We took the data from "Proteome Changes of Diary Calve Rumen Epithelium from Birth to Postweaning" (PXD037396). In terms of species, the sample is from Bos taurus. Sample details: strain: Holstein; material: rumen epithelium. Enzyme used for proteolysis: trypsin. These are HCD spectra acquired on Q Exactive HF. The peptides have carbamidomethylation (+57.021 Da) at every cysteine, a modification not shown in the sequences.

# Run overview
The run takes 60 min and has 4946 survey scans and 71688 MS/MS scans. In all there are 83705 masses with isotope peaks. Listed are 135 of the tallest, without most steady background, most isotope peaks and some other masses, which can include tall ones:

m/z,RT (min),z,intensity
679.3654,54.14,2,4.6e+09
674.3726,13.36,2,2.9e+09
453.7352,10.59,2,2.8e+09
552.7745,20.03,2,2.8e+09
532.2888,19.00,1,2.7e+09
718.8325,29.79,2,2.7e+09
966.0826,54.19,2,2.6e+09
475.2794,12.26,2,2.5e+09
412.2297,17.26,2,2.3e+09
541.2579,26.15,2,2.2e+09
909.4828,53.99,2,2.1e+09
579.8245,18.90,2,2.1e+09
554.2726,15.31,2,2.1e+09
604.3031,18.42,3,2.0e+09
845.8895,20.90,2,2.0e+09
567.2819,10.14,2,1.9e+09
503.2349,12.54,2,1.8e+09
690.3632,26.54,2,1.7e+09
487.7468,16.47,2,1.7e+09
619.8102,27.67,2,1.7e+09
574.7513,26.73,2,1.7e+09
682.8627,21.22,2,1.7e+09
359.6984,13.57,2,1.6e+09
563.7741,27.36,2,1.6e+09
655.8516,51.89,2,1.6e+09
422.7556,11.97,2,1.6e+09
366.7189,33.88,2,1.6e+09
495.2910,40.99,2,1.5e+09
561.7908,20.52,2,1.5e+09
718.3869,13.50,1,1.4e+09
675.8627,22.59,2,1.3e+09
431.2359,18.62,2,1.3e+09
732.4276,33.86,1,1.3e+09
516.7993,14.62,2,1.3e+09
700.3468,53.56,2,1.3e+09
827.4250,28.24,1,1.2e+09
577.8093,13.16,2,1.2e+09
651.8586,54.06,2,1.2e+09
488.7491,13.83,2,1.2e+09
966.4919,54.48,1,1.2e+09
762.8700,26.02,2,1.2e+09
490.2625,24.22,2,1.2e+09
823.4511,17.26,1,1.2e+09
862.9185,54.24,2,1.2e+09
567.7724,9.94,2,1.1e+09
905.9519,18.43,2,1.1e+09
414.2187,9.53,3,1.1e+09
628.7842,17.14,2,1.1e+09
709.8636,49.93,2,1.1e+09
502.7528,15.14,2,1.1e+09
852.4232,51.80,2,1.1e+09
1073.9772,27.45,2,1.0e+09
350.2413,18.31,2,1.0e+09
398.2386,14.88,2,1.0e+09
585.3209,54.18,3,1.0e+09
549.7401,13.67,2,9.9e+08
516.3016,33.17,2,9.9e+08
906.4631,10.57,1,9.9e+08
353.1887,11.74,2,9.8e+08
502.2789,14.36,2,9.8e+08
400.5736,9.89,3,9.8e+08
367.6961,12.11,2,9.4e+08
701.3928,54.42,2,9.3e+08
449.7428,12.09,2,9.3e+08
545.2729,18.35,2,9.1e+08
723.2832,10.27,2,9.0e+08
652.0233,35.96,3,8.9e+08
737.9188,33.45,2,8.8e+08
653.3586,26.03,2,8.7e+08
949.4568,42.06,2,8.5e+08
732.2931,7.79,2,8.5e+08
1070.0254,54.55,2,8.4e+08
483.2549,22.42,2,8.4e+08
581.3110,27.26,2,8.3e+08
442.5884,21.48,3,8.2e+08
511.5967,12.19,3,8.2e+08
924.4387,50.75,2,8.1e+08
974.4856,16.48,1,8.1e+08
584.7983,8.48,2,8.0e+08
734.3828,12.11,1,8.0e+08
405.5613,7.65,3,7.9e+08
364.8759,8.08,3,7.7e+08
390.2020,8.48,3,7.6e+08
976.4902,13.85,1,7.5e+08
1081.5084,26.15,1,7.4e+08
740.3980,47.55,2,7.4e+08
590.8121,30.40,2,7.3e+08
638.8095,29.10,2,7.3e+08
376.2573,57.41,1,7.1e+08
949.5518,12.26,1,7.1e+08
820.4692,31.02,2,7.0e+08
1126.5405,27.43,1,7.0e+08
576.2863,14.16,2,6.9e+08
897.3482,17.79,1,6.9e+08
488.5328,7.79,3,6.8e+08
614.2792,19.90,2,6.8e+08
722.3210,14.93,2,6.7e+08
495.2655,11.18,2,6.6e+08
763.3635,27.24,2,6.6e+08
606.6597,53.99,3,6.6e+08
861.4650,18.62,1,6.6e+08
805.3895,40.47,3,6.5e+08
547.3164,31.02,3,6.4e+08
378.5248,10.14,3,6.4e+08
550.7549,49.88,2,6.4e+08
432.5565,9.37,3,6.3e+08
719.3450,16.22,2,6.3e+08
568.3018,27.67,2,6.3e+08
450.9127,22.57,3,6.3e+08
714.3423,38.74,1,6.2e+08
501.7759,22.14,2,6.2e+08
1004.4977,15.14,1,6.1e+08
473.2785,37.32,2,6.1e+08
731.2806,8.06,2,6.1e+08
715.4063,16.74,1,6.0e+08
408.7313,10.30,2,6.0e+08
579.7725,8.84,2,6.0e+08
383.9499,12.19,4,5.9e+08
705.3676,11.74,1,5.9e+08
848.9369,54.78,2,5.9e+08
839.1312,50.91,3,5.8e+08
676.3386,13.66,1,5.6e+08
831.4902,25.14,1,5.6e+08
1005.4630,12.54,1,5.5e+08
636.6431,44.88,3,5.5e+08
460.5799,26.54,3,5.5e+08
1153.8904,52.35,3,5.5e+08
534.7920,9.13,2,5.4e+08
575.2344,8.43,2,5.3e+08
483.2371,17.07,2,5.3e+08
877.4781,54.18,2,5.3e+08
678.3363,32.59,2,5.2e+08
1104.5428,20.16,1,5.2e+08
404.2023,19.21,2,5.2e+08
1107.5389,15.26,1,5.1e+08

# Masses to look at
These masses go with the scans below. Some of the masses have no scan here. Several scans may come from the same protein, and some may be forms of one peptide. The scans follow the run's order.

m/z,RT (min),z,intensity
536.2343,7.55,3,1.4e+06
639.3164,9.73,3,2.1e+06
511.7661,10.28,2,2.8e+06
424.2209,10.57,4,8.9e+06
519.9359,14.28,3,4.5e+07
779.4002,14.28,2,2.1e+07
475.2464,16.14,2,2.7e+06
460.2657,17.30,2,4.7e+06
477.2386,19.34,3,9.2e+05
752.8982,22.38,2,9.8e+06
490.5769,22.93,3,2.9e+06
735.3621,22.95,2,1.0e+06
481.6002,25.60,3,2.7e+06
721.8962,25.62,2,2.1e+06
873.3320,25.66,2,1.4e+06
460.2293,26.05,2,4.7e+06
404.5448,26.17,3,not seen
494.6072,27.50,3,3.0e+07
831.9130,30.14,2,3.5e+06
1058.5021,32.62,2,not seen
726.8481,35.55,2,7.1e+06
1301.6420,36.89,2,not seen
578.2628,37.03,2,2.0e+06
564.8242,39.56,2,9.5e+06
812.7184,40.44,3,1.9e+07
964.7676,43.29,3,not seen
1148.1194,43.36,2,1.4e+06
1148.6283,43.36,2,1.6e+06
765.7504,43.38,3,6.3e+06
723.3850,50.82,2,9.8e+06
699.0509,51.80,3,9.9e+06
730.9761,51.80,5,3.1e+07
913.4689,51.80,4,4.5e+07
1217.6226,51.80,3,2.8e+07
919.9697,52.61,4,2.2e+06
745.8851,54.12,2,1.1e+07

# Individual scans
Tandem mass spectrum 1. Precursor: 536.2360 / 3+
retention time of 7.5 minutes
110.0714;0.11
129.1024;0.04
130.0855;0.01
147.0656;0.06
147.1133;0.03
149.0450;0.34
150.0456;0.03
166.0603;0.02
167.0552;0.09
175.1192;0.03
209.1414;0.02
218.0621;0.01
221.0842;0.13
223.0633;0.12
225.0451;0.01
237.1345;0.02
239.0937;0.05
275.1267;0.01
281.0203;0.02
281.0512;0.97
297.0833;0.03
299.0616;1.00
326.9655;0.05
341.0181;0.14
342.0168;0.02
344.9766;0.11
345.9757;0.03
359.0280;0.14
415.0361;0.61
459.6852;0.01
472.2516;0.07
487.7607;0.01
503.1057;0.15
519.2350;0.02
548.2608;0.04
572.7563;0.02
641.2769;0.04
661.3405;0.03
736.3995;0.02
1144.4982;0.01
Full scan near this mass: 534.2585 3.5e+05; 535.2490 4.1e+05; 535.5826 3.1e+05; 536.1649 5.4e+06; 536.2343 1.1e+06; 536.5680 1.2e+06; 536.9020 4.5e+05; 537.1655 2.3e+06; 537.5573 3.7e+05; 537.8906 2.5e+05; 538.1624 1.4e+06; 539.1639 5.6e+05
Possible peptides:
  STHHGCEHICVNR (confidence 90%)
From: Matrilin-2 (MATN2, A5D7D5)
Fragment annotation: y1 +R = 175.1192 | y4 +CVN = 548.2608 | y5 +I = 661.3405 | y9 = 1144.4982 | y9^2 = 572.7563 | y10^2 +H = 641.2769 | immonium H = 110.0714

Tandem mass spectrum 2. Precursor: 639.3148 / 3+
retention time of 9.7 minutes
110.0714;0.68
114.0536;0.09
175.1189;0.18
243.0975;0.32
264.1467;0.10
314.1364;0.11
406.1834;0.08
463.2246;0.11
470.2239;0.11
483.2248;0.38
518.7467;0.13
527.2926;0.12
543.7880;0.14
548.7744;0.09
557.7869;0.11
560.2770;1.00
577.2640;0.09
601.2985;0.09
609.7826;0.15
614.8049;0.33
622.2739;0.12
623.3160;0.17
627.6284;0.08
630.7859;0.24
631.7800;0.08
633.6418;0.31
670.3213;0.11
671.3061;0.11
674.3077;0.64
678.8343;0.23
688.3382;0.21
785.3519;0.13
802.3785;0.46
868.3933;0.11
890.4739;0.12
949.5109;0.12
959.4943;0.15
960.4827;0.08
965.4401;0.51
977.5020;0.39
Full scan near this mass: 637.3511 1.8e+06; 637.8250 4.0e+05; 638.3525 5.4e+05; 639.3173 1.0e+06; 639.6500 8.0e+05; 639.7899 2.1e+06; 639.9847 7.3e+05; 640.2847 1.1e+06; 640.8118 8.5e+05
Possible peptides:
  LRQEIYSSHNQPSSGGR (confidence 99%)
From: POF1B actin binding protein (POF1B, A0A3Q1M9P6)
Fragment annotation: y1 +R = 175.1189 | y5 = 463.2246 | y6 +P = 560.2770 | y7 +Q = 688.3382 | y8 +N = 802.3785 | y9^2 +H = 470.2239 | b4 = 527.2926 | b4^2 = 264.1467 | b7 +IYS = 890.4739 | b8 +S = 977.5020 | b9^2 +H = 557.7869 | b10^2 +N = 614.8049 | b11^2 +Q = 678.8343 | y7-H2O = 670.3213 | y7-NH3 = 671.3061 | y8-NH3 = 785.3519 | b8-H2O = 959.4943 | b8-NH3 = 960.4827 | b9-H2O^2 = 548.7744 | a8 = 949.5109 | p-NH3^3 = 633.6418 | immonium H = 110.0714

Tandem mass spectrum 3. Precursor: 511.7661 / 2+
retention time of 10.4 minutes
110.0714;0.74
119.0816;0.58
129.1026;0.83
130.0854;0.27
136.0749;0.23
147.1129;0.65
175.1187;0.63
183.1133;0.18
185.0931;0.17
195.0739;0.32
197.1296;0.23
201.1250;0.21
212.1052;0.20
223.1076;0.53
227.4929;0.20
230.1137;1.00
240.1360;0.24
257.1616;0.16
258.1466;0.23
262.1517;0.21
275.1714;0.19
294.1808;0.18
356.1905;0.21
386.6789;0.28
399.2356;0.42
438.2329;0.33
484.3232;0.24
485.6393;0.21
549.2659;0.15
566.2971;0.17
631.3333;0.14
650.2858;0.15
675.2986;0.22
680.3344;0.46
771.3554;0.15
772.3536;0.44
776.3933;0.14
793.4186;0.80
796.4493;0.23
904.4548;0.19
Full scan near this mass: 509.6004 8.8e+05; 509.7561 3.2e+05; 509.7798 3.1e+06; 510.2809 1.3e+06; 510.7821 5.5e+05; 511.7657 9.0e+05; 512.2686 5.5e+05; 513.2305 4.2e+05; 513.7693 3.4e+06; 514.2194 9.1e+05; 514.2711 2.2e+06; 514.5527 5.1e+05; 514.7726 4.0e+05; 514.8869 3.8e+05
Possible peptides:
  TQLNQYQK (confidence 99%)
From: POF1B actin binding protein (POF1B, A0A3Q1M9P6)
Fragment annotation: y1 +K = 147.1129 | y2 +Q = 275.1714 | y3 +Y = 438.2329 | y4 +Q = 566.2971 | y5 +N = 680.3344 | y6 +L = 793.4186 | b2 +TQ = 230.1137 | y1-H2O = 129.1026 | y1-NH3 = 130.0854 | y2-H2O = 257.1616 | y2-NH3 = 258.1466 | y4-NH3 = 549.2659 | y6-NH3 = 776.3933 | y7-NH3 = 904.4548 | b2-H2O = 212.1052 | int QLN = 356.1905 | immonium Y = 136.0749

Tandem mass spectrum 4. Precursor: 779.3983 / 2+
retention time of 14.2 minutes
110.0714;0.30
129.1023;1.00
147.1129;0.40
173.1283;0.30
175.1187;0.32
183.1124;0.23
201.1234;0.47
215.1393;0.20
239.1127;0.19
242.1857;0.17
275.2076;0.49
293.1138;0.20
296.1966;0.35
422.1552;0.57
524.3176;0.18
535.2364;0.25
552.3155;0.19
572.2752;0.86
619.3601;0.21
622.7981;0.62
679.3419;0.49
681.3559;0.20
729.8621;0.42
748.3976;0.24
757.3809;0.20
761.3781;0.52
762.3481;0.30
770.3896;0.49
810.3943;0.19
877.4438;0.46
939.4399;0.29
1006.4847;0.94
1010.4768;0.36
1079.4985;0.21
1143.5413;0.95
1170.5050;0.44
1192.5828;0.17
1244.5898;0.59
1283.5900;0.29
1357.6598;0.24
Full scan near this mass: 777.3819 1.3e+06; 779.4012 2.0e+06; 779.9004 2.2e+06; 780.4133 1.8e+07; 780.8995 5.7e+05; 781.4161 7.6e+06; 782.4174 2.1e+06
Possible peptides:
  VTLTHEEEACLKK (confidence 99%)
From: L-lactate dehydrogenase A chain (LDHA, P19858)
Fragment annotation: y1 +K = 147.1129 | y2 +K = 275.2076 | y5 +ACL = 619.3601 | y6 +E = 748.3976 | y7 +E = 877.4438 | y8 +E = 1006.4847 | y9 +H = 1143.5413 | y9^2 = 572.2752 | y10 +T = 1244.5898 | y10^2 = 622.7981 | y11^2 +L = 679.3419 | y12^2 +T = 729.8621 | b2 +VT = 201.1234 | b5 +LTH = 552.3155 | b6 +E = 681.3559 | b7 +E = 810.3943 | b8 +E = 939.4399 | b9 +A = 1010.4768 | b10 +C = 1170.5050 | b11 +L = 1283.5900 | y1-H2O = 129.1023 | b2-H2O = 183.1124 | b3-H2O = 296.1966 | a2 = 173.1283 | a5 = 524.3176 | p-H2O^2 = 770.3896 | int TL = 215.1393 | int TH = 239.1127 | int LK = 242.1857 | immonium H = 110.0714

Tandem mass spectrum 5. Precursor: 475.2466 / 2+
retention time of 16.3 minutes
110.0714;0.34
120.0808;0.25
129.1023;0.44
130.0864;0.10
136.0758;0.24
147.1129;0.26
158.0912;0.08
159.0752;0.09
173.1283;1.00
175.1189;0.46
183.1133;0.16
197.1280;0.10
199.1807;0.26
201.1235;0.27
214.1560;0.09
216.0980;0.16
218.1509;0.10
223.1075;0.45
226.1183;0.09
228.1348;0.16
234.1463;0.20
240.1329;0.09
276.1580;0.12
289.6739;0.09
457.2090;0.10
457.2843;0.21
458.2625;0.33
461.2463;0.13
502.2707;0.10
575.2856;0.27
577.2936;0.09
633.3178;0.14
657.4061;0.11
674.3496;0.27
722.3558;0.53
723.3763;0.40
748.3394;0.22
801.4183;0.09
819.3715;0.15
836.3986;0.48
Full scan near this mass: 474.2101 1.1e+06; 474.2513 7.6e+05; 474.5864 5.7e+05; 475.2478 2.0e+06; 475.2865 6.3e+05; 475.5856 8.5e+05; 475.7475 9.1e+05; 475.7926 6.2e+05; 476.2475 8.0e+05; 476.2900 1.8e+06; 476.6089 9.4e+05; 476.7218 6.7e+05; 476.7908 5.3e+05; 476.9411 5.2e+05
Possible peptides:
  INFNNATR (confidence 95%)
From: gamma-butyrobetaine dioxygenase (BBOX1, F1N4U6)
Fragment annotation: y1 +R = 175.1189 | y4 +NAT = 461.2463 | y5 +N = 575.2856 | y6 +F = 722.3558 | y7 +N = 836.3986 | b2 +IN = 228.1348 | y1-NH3 = 158.0912 | y7-NH3 = 819.3715 | immonium F = 120.0808

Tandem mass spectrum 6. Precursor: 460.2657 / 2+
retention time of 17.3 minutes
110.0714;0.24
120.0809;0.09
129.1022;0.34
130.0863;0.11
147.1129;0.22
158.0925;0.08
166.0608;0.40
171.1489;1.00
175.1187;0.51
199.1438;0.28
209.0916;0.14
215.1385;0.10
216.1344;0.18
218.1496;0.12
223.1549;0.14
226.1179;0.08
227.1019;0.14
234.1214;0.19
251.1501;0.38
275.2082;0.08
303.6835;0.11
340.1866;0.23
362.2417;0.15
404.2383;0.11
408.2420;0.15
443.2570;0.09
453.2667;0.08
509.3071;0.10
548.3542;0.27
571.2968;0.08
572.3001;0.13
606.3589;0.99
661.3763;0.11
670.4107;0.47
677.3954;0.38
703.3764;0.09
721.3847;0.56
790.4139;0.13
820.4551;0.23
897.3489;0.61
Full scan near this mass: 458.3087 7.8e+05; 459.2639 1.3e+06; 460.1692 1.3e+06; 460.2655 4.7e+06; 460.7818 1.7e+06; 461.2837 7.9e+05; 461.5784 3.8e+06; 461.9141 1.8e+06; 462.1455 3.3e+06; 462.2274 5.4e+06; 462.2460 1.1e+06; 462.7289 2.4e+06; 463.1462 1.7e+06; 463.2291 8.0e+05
Possible peptides:
  VVDPFSKK (confidence 99%)
From: Small ribosomal subunit protein eS1 (RPS3A, Q56JV9)
Fragment annotation: y1 +K = 147.1129 | y2 +K = 275.2082 | y3 +S = 362.2417 | y4 +F = 509.3071 | y5 +P = 606.3589 | y5^2 = 303.6835 | y6 +D = 721.3847 | y7 +V = 820.4551 | b2 +VV = 199.1438 | y1-H2O = 129.1022 | y1-NH3 = 130.0863 | y6-H2O = 703.3764 | a2 = 171.1489 | int SK = 216.1344 | immonium F = 120.0809

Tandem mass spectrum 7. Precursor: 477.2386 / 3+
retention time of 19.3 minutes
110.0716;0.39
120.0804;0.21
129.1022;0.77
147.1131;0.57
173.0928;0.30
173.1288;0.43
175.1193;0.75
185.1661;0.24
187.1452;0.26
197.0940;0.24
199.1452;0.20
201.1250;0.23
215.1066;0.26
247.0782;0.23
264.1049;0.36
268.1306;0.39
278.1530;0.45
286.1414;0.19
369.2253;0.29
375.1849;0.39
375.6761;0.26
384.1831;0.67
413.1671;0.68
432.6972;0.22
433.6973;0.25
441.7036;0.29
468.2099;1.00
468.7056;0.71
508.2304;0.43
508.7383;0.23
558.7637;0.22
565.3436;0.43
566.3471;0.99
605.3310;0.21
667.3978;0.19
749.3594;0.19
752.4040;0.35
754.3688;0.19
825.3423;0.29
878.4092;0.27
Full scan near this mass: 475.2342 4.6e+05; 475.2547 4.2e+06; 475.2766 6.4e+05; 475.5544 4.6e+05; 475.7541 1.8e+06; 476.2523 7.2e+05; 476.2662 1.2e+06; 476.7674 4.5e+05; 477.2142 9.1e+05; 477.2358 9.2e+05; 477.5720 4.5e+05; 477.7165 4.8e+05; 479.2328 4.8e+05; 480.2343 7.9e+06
Against scan 4, the neutral mass is about 128.09 Da lighter. Shared peaks include that scan's b2 and y1. Shifted by that mass, divided by the ion's charge: scan 4's y7 to 749.3594 (y6 here), y8 to 878.4092 (y7 here), y9^2 to 508.2304 (y8^2 here), y10^2 to 558.7637 (y9^2 here).
Possible peptides:
  VTLTHEEEACLK (confidence 99%)
From: L-lactate dehydrogenase A chain (LDHA, P19858)
Fragment annotation: y1 +K = 147.1131 | y6 = 749.3594 | y6^2 = 375.1849 | y7 +E = 878.4092 | y8^2 +H = 508.2304 | y9^2 +T = 558.7637 | b2 +VT = 201.1250 | y1-H2O = 129.1022 | a2 = 173.1288 | immonium H = 110.0716

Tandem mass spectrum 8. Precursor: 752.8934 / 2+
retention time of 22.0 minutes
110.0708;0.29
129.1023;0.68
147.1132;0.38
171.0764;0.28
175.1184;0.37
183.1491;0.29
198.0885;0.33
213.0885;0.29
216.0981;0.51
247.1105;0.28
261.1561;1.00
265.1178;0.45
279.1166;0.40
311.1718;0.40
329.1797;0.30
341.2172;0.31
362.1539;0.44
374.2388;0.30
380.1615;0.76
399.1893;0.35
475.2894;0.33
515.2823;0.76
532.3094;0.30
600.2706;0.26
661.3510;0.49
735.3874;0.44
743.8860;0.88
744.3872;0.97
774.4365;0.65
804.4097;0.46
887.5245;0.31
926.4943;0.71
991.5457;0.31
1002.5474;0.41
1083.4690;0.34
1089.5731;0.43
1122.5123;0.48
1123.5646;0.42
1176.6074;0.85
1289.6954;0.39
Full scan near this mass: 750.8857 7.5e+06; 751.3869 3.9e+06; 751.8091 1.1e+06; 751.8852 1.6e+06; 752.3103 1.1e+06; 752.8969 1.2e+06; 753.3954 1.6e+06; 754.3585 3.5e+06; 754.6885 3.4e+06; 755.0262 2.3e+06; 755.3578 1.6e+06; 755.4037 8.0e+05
Possible peptides:
  QSLSSDIIEEQKK (confidence 99%)
From: Ribosyldihydronicotinamide dehydrogenase [quinone] (NQO2, Q3SZT2)
Fragment annotation: y1 +K = 147.1132 | y4 +EQK = 532.3094 | y5 +E = 661.3510 | y6 +I = 774.4365 | y7 +I = 887.5245 | y8 +D = 1002.5474 | y9 +S = 1089.5731 | y10 +S = 1176.6074 | y11 +L = 1289.6954 | b2 +QS = 216.0981 | b3 +L = 329.1797 | y1-H2O = 129.1023 | y4-NH3 = 515.2823 | b2-H2O = 198.0885 | b3-H2O = 311.1718 | b4-NH3 = 399.1893 | p-H2O^2 = 743.8860 | p-NH3^2 = 744.3872

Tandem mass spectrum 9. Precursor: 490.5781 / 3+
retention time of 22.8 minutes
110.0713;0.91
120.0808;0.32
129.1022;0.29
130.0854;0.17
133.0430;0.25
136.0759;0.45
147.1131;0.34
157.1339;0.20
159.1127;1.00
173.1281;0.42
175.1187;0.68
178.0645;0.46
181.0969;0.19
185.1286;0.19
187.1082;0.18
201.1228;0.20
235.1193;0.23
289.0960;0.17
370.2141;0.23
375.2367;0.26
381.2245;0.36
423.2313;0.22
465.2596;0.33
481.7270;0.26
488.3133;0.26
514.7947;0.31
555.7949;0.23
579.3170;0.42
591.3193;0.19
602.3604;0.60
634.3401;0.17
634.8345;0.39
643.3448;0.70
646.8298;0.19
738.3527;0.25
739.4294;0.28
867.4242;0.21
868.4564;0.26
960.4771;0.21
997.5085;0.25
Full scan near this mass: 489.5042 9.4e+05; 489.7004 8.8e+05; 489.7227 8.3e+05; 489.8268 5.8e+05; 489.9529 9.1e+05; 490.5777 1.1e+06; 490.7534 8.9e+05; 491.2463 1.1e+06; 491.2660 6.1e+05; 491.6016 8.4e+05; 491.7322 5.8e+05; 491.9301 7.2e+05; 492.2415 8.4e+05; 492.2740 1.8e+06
Possible peptides:
  CQALEEHNLSLR (confidence 99%)
From: POF1B actin binding protein (POF1B, A0A3Q1M9P6)
Fragment annotation: y1 +R = 175.1187 | y3 +SL = 375.2367 | y4 +L = 488.3133 | y5 +N = 602.3604 | y6 +H = 739.4294 | y6^2 = 370.2141 | y7 +E = 868.4564 | y8 +E = 997.5085 | y9^2 +L = 555.7949 | y10^2 +A = 591.3193 | b2 +CQ = 289.0960 | y11-NH3^2 = 646.8298 | a1 = 133.0430 | immonium H = 110.0713

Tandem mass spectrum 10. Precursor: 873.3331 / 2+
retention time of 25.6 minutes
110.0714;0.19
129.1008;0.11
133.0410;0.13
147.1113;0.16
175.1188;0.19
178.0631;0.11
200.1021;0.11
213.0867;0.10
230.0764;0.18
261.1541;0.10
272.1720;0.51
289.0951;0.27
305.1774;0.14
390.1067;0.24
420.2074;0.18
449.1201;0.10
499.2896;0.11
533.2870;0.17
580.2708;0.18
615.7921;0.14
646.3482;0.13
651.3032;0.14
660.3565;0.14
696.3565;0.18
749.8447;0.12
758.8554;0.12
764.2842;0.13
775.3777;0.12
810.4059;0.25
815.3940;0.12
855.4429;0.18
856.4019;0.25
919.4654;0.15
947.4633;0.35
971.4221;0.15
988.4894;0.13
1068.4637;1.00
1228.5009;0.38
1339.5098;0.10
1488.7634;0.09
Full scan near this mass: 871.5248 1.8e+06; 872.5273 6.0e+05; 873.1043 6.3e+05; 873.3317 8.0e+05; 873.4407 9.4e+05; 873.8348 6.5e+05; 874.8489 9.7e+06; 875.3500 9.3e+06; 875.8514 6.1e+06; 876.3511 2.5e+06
Possible peptides:
  DNCQCPDCYLDSAK (confidence 99%)
From: gamma-butyrobetaine dioxygenase (BBOX1, F1N4U6)
Fragment annotation: y1 +K = 147.1113 | y3 +SA = 305.1774 | y4 +D = 420.2074 | y5 +L = 533.2870 | y6 +Y = 696.3565 | y7 +C = 856.4019 | y8 +D = 971.4221 | y9 +P = 1068.4637 | y10 +C = 1228.5009 | b2 +DN = 230.0764 | b3 +C = 390.1067 | y1-H2O = 129.1008 | y11-NH3 = 1339.5098 | int PD = 213.0867 | int CQ = 289.0951 | int PDCYLD = 764.2842 | immonium C(cam) = 133.0410

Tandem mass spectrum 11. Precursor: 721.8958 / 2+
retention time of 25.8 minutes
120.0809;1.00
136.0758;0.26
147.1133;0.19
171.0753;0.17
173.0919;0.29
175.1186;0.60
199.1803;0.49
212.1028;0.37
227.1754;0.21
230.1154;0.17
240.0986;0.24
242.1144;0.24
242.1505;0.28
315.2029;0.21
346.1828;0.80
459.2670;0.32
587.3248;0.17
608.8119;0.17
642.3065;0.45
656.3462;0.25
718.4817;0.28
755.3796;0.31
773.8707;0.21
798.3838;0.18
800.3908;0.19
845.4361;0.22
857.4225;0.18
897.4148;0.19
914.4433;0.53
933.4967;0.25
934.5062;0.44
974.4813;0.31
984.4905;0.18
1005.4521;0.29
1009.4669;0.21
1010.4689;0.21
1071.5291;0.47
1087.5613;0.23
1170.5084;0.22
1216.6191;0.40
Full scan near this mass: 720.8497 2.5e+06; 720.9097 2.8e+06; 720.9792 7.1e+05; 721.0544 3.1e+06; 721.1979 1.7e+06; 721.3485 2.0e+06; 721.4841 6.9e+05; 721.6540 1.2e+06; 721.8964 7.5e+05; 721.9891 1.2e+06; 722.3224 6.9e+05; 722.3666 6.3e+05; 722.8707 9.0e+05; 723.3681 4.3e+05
Possible peptides:
  IIELDDKDQVVR (confidence 90%)
From: gamma-butyrobetaine dioxygenase (BBOX1, F1N4U6)
Fragment annotation: y1 +R = 175.1186 | y8 = 974.4813 | y9 +L = 1087.5613 | y10 +E = 1216.6191 | y10^2 = 608.8119 | b2 +II = 227.1754 | y11-H2O^2 = 656.3462 | a2 = 199.1803

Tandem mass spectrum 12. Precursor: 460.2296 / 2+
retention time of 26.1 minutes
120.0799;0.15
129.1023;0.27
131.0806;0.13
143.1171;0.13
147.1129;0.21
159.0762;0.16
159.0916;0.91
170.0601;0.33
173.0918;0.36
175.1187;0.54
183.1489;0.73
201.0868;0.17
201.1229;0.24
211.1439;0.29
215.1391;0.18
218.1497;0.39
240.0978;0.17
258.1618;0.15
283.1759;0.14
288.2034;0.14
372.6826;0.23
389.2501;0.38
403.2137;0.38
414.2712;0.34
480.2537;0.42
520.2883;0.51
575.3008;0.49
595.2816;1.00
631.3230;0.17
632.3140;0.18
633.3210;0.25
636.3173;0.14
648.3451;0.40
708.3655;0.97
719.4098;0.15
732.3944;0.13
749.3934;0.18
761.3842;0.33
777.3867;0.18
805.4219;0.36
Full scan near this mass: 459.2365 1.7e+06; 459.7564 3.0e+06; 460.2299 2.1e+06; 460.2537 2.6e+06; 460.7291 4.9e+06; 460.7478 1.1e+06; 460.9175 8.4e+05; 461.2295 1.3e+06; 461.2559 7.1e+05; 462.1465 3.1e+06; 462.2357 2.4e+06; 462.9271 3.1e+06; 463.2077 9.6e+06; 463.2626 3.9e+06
Possible peptides:
  GTWDLEAK (confidence 95%)
From: Gasdermin C (GSDMC, Q2KJ26)
Fragment annotation: y1 +K = 147.1129 | y2 +A = 218.1497 | y5 +DLE = 575.3008 | y6 +W = 761.3842 | b2 +GT = 159.0762 | y1-H2O = 129.1023 | y2-NH3 = 201.1229 | y6-NH3^2 = 372.6826 | a2 = 131.0806 | immonium W = 159.0916

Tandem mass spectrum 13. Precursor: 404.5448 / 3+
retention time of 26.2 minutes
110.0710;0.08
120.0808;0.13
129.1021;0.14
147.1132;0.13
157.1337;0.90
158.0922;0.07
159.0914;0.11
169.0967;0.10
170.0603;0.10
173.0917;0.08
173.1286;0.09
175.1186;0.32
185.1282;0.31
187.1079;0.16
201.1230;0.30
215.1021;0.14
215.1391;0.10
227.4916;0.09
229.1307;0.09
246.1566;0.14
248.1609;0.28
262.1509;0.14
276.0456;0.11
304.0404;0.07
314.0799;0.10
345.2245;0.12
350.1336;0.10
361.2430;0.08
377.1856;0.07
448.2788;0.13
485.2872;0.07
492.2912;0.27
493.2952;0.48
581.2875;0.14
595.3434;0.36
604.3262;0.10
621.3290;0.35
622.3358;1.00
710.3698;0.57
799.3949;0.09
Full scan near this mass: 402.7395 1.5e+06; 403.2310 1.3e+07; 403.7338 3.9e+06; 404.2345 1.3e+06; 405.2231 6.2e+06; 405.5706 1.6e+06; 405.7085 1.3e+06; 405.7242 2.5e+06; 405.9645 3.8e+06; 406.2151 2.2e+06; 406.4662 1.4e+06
Possible peptides:
  AEVLDGAHLMR (confidence 60%)
From: gamma-butyrobetaine dioxygenase (BBOX1, F1N4U6), if the peptide is right
Fragment annotation: y1 +R = 175.1186 | y7 = 799.3949 | y1-NH3 = 158.0922 | a2 = 173.0917 | immonium H = 110.0710

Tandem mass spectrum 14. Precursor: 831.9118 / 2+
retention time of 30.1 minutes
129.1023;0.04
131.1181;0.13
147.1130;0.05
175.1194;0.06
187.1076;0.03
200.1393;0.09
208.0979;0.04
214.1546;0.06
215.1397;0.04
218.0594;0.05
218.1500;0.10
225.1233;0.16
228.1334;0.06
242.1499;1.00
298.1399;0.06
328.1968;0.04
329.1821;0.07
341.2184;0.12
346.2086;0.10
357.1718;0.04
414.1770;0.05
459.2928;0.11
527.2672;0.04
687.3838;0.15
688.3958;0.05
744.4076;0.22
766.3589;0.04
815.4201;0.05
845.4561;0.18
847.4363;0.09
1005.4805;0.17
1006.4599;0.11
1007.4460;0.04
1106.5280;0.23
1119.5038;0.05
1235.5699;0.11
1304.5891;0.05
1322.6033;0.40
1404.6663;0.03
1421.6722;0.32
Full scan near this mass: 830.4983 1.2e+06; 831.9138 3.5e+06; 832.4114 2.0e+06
Possible peptides:
  IQVSETCTGPMLQAK (confidence 99%)
From: POF1B actin binding protein (POF1B, A0A3Q1M9P6)
Fragment annotation: y1 +K = 147.1130 | y2 +A = 218.1500 | y3 +Q = 346.2086 | y4 +L = 459.2928 | y6 +PM = 687.3838 | y7 +G = 744.4076 | y8 +T = 845.4561 | y9 +C = 1005.4805 | y10 +T = 1106.5280 | y11 +E = 1235.5699 | y12 +S = 1322.6033 | y13 +V = 1421.6722 | b2 +IQ = 242.1499 | b3 +V = 341.2184 | y1-H2O = 129.1023 | y2-H2O = 200.1393 | y3-H2O = 328.1968 | y3-NH3 = 329.1821 | y12-H2O = 1304.5891 | y14-H2O^2 = 766.3589 | b2-NH3 = 225.1233 | a2 = 214.1546 | int VS = 187.1076 | int QV = 228.1334

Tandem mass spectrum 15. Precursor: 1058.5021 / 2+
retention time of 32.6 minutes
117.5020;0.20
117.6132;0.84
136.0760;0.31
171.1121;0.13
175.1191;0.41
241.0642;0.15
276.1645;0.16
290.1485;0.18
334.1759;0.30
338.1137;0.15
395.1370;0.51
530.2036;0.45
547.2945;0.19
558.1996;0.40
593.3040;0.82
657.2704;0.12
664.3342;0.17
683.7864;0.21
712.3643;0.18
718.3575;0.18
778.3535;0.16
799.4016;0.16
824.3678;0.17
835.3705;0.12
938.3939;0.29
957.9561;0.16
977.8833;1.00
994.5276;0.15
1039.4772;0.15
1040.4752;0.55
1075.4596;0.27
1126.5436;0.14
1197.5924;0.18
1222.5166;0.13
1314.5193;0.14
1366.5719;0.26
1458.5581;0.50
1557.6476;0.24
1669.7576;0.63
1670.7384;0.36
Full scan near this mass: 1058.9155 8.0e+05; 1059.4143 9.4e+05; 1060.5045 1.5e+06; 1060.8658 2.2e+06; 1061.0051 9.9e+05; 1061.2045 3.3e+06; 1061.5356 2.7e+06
Possible peptides:
  VAYIPDEMAAQQSPSQQPR (confidence 90%)
From: Insulin like growth factor 2 mRNA binding protein 3 (IGF2BP3, A0AAA9S0Y0)
Fragment annotation: y1 +R = 175.1191 | y6 = 712.3643 | y7 +S = 799.4016 | y10 +AQQ = 1126.5436 | y11 +A = 1197.5924 | y15 = 1669.7576 | y15^2 = 835.3705 | b2 +VA = 171.1121 | b3 +Y = 334.1759 | y14-NH3^2 = 778.3535 | immonium Y = 136.0760

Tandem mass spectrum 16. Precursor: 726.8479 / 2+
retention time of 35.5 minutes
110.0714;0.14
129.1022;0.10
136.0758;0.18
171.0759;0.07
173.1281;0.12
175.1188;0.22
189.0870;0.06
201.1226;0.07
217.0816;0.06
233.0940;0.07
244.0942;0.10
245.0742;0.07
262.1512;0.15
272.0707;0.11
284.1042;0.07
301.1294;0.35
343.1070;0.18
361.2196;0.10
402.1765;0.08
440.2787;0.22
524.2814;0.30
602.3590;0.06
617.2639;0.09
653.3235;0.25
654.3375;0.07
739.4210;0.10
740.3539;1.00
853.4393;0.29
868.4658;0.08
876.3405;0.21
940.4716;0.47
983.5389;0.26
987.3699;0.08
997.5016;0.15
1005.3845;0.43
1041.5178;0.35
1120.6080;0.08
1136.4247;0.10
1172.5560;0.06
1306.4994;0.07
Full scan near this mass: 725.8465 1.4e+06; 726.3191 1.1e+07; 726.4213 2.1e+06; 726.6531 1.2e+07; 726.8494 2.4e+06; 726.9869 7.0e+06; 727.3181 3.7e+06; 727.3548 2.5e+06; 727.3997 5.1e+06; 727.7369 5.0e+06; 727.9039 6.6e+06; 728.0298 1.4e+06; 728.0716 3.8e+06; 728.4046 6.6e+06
Possible peptides:
  CQ[-17.0265]ALEEHNLSLR (confidence 40%)
From: POF1B actin binding protein (POF1B, A0A3Q1M9P6), if the peptide is right
Fragment annotation: y1 +R = 175.1188 | y5 = 602.3590 | y6 +H = 739.4210 | y7 +E = 868.4658 | y8 +E = 997.5016 | b2 +CQ[-17.0265] = 272.0707 | b3 +A = 343.1070 | immonium H = 110.0714

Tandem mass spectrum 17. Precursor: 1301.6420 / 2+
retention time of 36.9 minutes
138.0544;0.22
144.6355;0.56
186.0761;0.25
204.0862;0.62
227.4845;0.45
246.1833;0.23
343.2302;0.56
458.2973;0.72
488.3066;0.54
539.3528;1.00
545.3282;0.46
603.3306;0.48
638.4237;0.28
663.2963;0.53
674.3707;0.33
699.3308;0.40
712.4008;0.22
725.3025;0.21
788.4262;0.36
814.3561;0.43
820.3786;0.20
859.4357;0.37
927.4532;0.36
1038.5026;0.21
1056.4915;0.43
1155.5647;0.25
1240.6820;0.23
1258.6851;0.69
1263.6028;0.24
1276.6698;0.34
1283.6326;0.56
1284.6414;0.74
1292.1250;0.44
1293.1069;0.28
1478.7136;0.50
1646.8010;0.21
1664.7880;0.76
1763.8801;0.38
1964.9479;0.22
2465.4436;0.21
Possible peptides:
  TASSYQSLVWSDHSQELHSPTLK as its M+1 isotope (confidence 90%)
From: POF1B actin binding protein (POF1B, A0A3Q1M9P6)
Fragment annotation: y4 = 458.2973 | y5 +S = 545.3282 | y11 = 1276.6698 | y13 +SD = 1478.7136 | y14 +W = 1664.7880 | y15 +V = 1763.8801 | b7 = 725.3025 | y3-H2O = 343.2302 | y14-H2O = 1646.8010 | b8-H2O = 820.3786 | p-H2O^2 = 1292.1250

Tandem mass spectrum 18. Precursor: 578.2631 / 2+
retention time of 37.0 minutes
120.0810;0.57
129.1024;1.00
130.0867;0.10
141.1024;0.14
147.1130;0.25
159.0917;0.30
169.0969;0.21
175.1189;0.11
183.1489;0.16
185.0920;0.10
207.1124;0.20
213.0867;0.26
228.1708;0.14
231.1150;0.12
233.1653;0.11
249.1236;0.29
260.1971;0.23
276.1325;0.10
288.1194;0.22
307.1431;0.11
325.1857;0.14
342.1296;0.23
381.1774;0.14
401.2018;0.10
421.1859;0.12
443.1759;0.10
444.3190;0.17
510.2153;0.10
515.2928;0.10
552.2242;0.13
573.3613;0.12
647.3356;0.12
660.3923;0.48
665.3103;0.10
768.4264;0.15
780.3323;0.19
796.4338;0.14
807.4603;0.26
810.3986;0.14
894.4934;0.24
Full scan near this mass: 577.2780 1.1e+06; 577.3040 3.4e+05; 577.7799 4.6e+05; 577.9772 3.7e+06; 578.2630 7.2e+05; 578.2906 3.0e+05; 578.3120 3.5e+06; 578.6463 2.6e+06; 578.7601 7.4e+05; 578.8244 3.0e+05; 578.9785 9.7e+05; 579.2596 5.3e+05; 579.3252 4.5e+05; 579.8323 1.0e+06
Possible peptides:
  EFVDLMNCK (confidence 99%)
From: gamma-butyrobetaine dioxygenase (BBOX1, F1N4U6)
Fragment annotation: y1 +K = 147.1130 | y2 +C = 307.1431 | y3 +N = 421.1859 | y4 +M = 552.2242 | y5 +L = 665.3103 | y6 +D = 780.3323 | y1-H2O = 129.1024 | y1-NH3 = 130.0867 | a2 = 249.1236 | immonium F = 120.0810
Looks chimeric with: VKPAPDETSFSEALLK/3 at m/z 577.98, with b2 = 228.1708 | y2 = 260.1971 | y4 = 444.3190 | y5 = 573.3613 | y6 = 660.3923 | y7 = 807.4603 | y8 = 894.4934

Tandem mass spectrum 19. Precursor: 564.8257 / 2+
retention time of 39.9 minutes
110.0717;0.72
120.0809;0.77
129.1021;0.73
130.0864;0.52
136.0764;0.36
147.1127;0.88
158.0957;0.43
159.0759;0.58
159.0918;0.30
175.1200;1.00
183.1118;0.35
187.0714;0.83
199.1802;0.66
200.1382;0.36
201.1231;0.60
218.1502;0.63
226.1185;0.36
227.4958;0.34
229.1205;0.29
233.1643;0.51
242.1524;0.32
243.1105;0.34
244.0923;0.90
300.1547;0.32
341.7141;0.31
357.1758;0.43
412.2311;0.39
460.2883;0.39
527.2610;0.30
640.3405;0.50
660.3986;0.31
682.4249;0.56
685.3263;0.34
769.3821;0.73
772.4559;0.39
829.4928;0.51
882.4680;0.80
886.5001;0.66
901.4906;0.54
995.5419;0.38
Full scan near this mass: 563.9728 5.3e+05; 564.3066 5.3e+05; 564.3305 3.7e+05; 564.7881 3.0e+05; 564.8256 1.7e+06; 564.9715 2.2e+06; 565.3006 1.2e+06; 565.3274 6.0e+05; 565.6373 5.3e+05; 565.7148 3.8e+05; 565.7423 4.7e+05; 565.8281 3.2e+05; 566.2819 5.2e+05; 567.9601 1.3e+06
Possible peptides:
  DALFHTILAK (confidence 99%)
From: Gasdermin C (GSDMC, Q2KJ26)
Fragment annotation: y1 +K = 147.1127 | y2 +A = 218.1502 | y6 = 682.4249 | y6^2 = 341.7141 | y7 +F = 829.4928 | b2 +DA = 187.0714 | b3 +L = 300.1547 | b6 +FHT = 685.3263 | y1-H2O = 129.1021 | y1-NH3 = 130.0864 | y2-H2O = 200.1382 | y2-NH3 = 201.1231 | a2 = 159.0759 | immonium H = 110.0717 | immonium F = 120.0809

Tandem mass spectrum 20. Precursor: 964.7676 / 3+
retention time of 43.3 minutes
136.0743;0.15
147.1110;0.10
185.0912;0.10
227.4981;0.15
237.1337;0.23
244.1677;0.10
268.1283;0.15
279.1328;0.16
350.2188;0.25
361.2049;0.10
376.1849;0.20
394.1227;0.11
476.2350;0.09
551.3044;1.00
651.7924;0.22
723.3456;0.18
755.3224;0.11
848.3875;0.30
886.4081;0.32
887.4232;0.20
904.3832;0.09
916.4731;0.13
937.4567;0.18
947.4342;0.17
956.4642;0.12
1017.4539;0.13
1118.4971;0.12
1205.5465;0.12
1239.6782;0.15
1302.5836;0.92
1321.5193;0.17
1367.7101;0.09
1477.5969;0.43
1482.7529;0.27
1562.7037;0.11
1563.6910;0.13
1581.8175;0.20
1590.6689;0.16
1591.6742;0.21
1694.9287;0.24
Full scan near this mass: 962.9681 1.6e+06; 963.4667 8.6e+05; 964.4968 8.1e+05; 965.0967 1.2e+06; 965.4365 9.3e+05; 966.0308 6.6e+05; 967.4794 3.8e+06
Possible peptides:
  YDDLPHYGGMDGVGIPSTMYGDPHAAR (confidence 90%)
From: Meis homeobox 1 (MEIS1, A0A3Q1MSD1)
Fragment annotation: y5 = 551.3044 | y7 +GD = 723.3456 | y8 +Y = 886.4081 | y9 +M = 1017.4539 | y10 +T = 1118.4971 | y11 +S = 1205.5465 | y12 +P = 1302.5836 | y12^2 = 651.7924 | b3 +YDD = 394.1227 | b7 = 904.3832 | b12 = 1321.5193 | b14 +VG = 1477.5969 | b15 +I = 1590.6689 | int PS = 185.0912 | immonium Y = 136.0743 | b15 M+1 = 1591.6742

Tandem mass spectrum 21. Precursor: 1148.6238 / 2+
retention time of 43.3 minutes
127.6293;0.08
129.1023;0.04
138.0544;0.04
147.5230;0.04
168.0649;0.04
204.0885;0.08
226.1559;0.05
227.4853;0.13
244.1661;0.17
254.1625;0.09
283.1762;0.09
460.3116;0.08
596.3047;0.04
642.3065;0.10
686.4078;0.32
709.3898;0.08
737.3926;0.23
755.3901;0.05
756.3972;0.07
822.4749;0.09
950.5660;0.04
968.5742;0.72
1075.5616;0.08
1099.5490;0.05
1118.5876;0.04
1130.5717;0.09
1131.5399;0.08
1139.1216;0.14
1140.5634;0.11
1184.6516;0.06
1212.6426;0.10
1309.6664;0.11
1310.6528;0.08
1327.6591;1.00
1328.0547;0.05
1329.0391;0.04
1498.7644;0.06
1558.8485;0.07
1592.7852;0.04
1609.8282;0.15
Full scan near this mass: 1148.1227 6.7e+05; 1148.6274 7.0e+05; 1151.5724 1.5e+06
Possible peptides:
  RPSAPIDFSQIDPGKPESILK as its M+1 isotope (confidence 90%)
From: LRP chaperone MESD (MESD, Q3T0U1)
Fragment annotation: y4 = 460.3116 | y6 +PE = 686.4078 | y9 +PGK = 968.5742 | y14 = 1558.8485 | b2 +RP = 254.1625 | b7 = 737.3926 | b10 +FSQ = 1099.5490 | b11 +I = 1212.6426 | b12 +D = 1327.6591 | b15 +PGK = 1609.8282 | y1-H2O = 129.1023 | y9-H2O = 950.5660 | p-H2O^2 = 1139.1216 | int KP = 226.1559 | int PGK = 283.1762 | int PGKPES = 596.3047

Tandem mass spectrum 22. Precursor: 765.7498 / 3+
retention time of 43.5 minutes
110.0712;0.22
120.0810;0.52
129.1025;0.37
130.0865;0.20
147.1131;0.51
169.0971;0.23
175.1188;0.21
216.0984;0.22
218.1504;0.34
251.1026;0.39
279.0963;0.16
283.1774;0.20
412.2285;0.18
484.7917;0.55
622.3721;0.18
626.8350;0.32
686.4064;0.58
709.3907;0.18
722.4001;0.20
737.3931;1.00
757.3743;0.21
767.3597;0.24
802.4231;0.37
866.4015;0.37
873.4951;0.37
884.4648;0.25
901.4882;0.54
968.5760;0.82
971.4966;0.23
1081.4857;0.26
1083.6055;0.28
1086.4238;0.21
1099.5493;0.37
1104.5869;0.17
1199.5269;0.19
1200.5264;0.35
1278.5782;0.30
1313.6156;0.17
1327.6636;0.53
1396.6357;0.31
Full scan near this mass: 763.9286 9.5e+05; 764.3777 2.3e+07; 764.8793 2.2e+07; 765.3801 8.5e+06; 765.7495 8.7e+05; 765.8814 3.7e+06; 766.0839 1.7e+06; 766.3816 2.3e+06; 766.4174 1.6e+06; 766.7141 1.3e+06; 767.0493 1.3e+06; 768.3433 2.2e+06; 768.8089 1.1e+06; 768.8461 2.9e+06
Possible peptides:
  RPSAPIDFSQIDPGKPESILK (confidence 99%)
From: LRP chaperone MESD (MESD, Q3T0U1)
Fragment annotation: y1 +K = 147.1131 | y6 = 686.4064 | y9 +PGK = 968.5760 | y9^2 = 484.7917 | y10 +D = 1083.6055 | b4 = 412.2285 | b6 +PI = 622.3721 | b7 +D = 737.3931 | b8 +F = 884.4648 | b9 +S = 971.4966 | b10 +Q = 1099.5493 | b12 +ID = 1327.6636 | y1-H2O = 129.1025 | y1-NH3 = 130.0865 | int AP = 169.0971 | int SQ = 216.0984 | int PGK = 283.1774 | immonium F = 120.0810
Looks chimeric with: QRPYSVAVPAFSQGLDDYGAR/3 at m/z 766.38, with y1 = 175.1188 | b7 = 802.4231 | y8 = 866.4015 | b8 = 901.4882 | y10 = 1081.4857

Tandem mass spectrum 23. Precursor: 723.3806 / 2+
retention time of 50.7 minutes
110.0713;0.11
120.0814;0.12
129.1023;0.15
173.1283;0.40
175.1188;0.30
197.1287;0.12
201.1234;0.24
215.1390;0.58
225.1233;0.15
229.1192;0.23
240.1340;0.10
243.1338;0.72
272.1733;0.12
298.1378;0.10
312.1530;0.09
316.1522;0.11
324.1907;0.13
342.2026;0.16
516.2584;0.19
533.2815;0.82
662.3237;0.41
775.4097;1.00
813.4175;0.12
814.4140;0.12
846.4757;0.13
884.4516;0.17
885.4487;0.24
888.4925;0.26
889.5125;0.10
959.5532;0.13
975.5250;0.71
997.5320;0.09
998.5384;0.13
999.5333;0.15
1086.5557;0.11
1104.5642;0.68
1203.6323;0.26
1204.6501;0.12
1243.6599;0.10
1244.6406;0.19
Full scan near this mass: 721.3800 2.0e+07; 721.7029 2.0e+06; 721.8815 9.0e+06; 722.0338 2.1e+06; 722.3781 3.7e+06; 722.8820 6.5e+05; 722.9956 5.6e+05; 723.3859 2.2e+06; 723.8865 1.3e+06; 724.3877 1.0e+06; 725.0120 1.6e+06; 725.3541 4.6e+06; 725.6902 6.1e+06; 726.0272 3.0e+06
Possible peptides:
  ELVESILEPNFR (confidence 99%)
From: Gasdermin C (GSDMC, Q2KJ26)
Fragment annotation: y1 +R = 175.1188 | y4 +PNF = 533.2815 | y5 +E = 662.3237 | y6 +L = 775.4097 | y7 +I = 888.4925 | y8 +S = 975.5250 | y9 +E = 1104.5642 | y10 +V = 1203.6323 | b2 +EL = 243.1338 | b3 +V = 342.2026 | y4-NH3 = 516.2584 | y9-H2O = 1086.5557 | b2-H2O = 225.1233 | b3-H2O = 324.1907 | a2 = 215.1390 | int SI-CO = 173.1283 | int SI = 201.1234 | int VE = 229.1192 | int VES-H2O = 298.1378 | int VES = 316.1522 | immonium F = 120.0814

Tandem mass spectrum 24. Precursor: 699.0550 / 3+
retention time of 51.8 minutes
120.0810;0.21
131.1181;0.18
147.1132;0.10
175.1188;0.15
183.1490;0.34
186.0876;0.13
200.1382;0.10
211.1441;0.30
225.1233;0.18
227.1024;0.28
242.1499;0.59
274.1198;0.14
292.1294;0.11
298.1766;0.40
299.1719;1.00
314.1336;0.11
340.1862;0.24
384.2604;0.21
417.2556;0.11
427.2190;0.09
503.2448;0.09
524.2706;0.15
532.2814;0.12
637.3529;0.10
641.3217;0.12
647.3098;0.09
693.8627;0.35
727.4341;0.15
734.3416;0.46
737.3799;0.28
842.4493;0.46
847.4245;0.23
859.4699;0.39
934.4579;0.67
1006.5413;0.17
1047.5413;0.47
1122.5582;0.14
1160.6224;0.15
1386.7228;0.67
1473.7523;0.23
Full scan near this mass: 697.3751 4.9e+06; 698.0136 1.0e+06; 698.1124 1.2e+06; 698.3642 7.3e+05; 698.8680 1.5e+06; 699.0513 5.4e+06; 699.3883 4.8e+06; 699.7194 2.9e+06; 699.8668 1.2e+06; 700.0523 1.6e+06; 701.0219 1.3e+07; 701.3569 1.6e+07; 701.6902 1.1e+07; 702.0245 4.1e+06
Possible peptides:
  LQGLPLSPEILSISDDNKR (confidence 99%)
From: Gasdermin C (GSDMC, Q2KJ26)
Fragment annotation: y1 +R = 175.1188 | y3 +NK = 417.2556 | y4 +D = 532.2814 | y5 +D = 647.3098 | y6 +S = 734.3416 | y7 +I = 847.4245 | y8 +S = 934.4579 | y9 +L = 1047.5413 | y9^2 = 524.2706 | y10 +I = 1160.6224 | y12 +PE = 1386.7228 | y12^2 = 693.8627 | y13 +S = 1473.7523 | y13^2 = 737.3799 | y15^2 +PL = 842.4493 | b2 +LQ = 242.1499 | b3 +G = 299.1719 | b2-NH3 = 225.1233 | int LP-CO = 183.1490 | int QG = 186.0876 | int LP = 211.1441 | int PE = 227.1024 | int PLS = 298.1766 | int SPE = 314.1336 | int PEI = 340.1862 | int LSPE = 427.2190 | int PLSPEI = 637.3529

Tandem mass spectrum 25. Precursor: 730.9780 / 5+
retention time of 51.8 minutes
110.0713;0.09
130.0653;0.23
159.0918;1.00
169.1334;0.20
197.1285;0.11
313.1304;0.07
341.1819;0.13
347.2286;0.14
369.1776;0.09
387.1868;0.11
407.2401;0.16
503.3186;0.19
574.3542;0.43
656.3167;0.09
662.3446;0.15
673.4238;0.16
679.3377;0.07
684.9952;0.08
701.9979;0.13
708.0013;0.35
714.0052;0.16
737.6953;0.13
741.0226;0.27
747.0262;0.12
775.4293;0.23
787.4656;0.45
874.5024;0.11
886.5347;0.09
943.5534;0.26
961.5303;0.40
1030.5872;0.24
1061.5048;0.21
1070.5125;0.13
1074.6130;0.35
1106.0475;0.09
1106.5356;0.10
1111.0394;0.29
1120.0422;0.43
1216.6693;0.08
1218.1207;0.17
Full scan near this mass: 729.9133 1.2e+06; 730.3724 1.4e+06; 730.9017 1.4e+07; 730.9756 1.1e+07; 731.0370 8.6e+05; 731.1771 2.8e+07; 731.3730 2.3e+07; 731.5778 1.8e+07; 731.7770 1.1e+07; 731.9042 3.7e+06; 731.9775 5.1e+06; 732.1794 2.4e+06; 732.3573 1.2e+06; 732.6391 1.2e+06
Possible peptides:
  LGVHPLSCHGWILGEHGDSSVPVWSGVNVAGVSLK (confidence 90%)
From: L-lactate dehydrogenase A chain (LDHA, P19858)
Fragment annotation: y3 +SLK = 347.2286 | y5 +GV = 503.3186 | y6 +A = 574.3542 | y7 +V = 673.4238 | y8 +N = 787.4656 | y9 +V = 886.5347 | y10 +G = 943.5534 | y11 +S = 1030.5872 | y12 +W = 1216.6693 | b4 = 407.2401 | b19^3 = 684.9952 | b20^2 +S = 1070.5125 | b20^3 = 714.0052 | b21^2 +V = 1120.0422 | b21^3 = 747.0262 | b20-H2O^2 = 1061.5048 | b21-H2O^2 = 1111.0394 | int VP-CO = 169.1334 | int VP = 197.1285 | immonium H = 110.0713 | immonium W = 159.0918

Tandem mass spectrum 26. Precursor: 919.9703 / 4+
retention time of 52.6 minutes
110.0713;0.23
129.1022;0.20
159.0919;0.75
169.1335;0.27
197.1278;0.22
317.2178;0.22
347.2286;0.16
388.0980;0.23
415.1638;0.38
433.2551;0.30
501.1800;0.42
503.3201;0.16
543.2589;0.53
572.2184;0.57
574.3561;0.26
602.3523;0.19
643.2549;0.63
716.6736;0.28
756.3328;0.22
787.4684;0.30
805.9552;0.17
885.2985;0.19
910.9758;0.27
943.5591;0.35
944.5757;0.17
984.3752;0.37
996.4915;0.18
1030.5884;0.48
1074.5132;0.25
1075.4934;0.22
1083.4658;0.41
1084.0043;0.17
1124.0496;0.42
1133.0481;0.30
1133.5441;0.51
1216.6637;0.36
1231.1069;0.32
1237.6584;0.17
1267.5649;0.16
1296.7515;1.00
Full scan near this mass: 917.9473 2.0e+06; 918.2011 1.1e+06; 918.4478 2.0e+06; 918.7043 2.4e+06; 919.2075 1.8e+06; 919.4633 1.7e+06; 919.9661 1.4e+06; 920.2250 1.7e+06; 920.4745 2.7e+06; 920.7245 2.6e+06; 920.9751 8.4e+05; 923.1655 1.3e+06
Possible peptides:
  [+26.0157]-LGVHPLSCHGWILGEHGDSSVPVWSGVNVAGVSLK (confidence 30%)
From: L-lactate dehydrogenase A chain (LDHA, P19858), if the peptide is right
Fragment annotation: y3 +SLK = 347.2286 | y5 +GV = 503.3201 | y6 +A = 574.3561 | y8 +NV = 787.4684 | y10 +GV = 943.5591 | y11 +S = 1030.5884 | y12 +W = 1216.6637 | b2 +[+26.0157]-LG = 197.1278 | b4 +VH = 433.2551 | b18^2 = 996.4915 | b21^2 +SSV = 1133.0481 | b23^2 +PV = 1231.1069 | y1-H2O = 129.1022 | b20-H2O^2 = 1074.5132 | b21-H2O^2 = 1124.0496 | a2 = 169.1335 | immonium H = 110.0713 | immonium W = 159.0919 | b21^2 M+1 = 1133.5441

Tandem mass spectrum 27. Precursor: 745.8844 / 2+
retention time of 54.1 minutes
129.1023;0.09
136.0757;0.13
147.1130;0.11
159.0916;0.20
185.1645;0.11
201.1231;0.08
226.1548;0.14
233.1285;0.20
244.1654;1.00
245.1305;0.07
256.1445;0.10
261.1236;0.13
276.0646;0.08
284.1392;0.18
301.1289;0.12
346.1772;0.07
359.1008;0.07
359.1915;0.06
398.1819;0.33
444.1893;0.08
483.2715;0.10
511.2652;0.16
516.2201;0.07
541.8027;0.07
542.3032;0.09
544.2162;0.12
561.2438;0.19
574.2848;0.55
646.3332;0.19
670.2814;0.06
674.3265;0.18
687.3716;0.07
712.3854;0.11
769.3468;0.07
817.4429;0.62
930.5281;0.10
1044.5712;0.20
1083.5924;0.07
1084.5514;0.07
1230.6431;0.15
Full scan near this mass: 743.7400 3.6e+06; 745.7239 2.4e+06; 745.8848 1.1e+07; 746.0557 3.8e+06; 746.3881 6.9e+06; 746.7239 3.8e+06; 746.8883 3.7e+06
Possible peptides:
  YPWNIPFTLDPK (confidence 99%)
From: Gasdermin C (GSDMC, Q2KJ26)
Fragment annotation: y1 +K = 147.1130 | y2 +P = 244.1654 | y3 +D = 359.1915 | y7 = 817.4429 | y8 +I = 930.5281 | y9 +N = 1044.5712 | y10 +W = 1230.6431 | b2 +YP = 261.1236 | b4 +WN = 561.2438 | b5 +I = 674.3265 | y1-H2O = 129.1023 | y2-H2O = 226.1548 | b4-NH3 = 544.2162 | a2 = 233.1285 | a5 = 646.3332 | int PW-CO = 256.1445 | int PW = 284.1392 | int WN = 301.1289 | int PFT = 346.1772 | int PWN = 398.1819 | int PWNI = 511.2652 | int PFTLD = 574.2848 | immonium Y = 136.0757 | immonium W = 159.0916

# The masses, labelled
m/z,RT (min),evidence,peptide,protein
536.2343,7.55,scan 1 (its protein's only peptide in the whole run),STHHGCEHICVNR,MATN2 (rests on one peptide)
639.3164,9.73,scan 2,LRQEIYSSHNQPSSGGR,POF1B
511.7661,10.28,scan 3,TQLNQYQK,POF1B
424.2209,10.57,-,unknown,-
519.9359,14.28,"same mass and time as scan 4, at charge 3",VTLTHEEEACLKK,LDHA
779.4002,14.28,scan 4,VTLTHEEEACLKK,LDHA
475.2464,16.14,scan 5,INFNNATR,BBOX1
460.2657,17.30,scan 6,VVDPFSKK,RPS3A
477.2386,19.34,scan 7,VTLTHEEEACLK,LDHA
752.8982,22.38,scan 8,QSLSSDIIEEQKK,NQO2
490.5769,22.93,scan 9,CQALEEHNLSLR,POF1B
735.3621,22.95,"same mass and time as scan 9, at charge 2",CQALEEHNLSLR,POF1B
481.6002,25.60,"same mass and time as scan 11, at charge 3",IIELDDKDQVVR,BBOX1
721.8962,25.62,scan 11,IIELDDKDQVVR,BBOX1
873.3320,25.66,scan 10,DNCQCPDCYLDSAK,BBOX1
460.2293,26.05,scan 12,GTWDLEAK,GSDMC
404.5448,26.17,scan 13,AEVLDGAHLMR (uncertain),"BBOX1, if the peptide is right"
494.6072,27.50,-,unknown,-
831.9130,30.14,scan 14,IQVSETCTGPMLQAK,POF1B
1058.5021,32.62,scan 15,VAYIPDEMAAQQSPSQQPR,IGF2BP3
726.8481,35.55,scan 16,CQ[-17.0265]ALEEHNLSLR (only a guess),"POF1B, if the peptide is right"
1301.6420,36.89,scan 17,TASSYQSLVWSDHSQELHSPTLK as its M+1 isotope,POF1B
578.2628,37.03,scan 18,EFVDLMNCK,BBOX1
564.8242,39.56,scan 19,DALFHTILAK,GSDMC
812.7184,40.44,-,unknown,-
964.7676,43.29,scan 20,YDDLPHYGGMDGVGIPSTMYGDPHAAR,MEIS1
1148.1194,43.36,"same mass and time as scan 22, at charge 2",RPSAPIDFSQIDPGKPESILK,MESD
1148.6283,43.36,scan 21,RPSAPIDFSQIDPGKPESILK as its M+1 isotope,MESD
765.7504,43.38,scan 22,RPSAPIDFSQIDPGKPESILK,MESD
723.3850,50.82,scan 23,ELVESILEPNFR,GSDMC
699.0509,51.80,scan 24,LQGLPLSPEILSISDDNKR,GSDMC
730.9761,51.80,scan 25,LGVHPLSCHGWILGEHGDSSVPVWSGVNVAGVSLK,LDHA
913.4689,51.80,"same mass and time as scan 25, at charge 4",LGVHPLSCHGWILGEHGDSSVPVWSGVNVAGVSLK,LDHA
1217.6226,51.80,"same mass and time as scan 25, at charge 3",LGVHPLSCHGWILGEHGDSSVPVWSGVNVAGVSLK,LDHA
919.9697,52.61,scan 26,[+26.0157]-LGVHPLSCHGWILGEHGDSSVPVWSGVNVAGVSLK (only a guess),"LDHA, if the peptide is right"
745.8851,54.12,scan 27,YPWNIPFTLDPK,GSDMC

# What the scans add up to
- Scans 2, 3, 9, 14 and 17: 5 peptides of POF1B actin binding protein (POF1B, A0A3Q1M9P6). These scans cover residues 81-103, 407-418, 447-461, 489-496 and 536-552 of its 598 residues. Scan 16 may belong here too.
- Scans 4, 7 and 25: 3 peptides of L-lactate dehydrogenase A chain (LDHA, P19858). These scans cover residues 178-212 and 306-318 of its 332 residues. Scan 26 may belong here too.
- Scans 5, 10, 11 and 18: 4 peptides of gamma-butyrobetaine dioxygenase (BBOX1, F1N4U6). These scans cover residues 36-49, 277-296 and 316-324 of its 387 residues. Scan 13 may belong here too.
- Scans 12, 19, 23, 24 and 27: 5 peptides of Gasdermin C (GSDMC, Q2KJ26). These scans cover residues 246-264, 322-331, 407-430 and 461-468 of its 487 residues.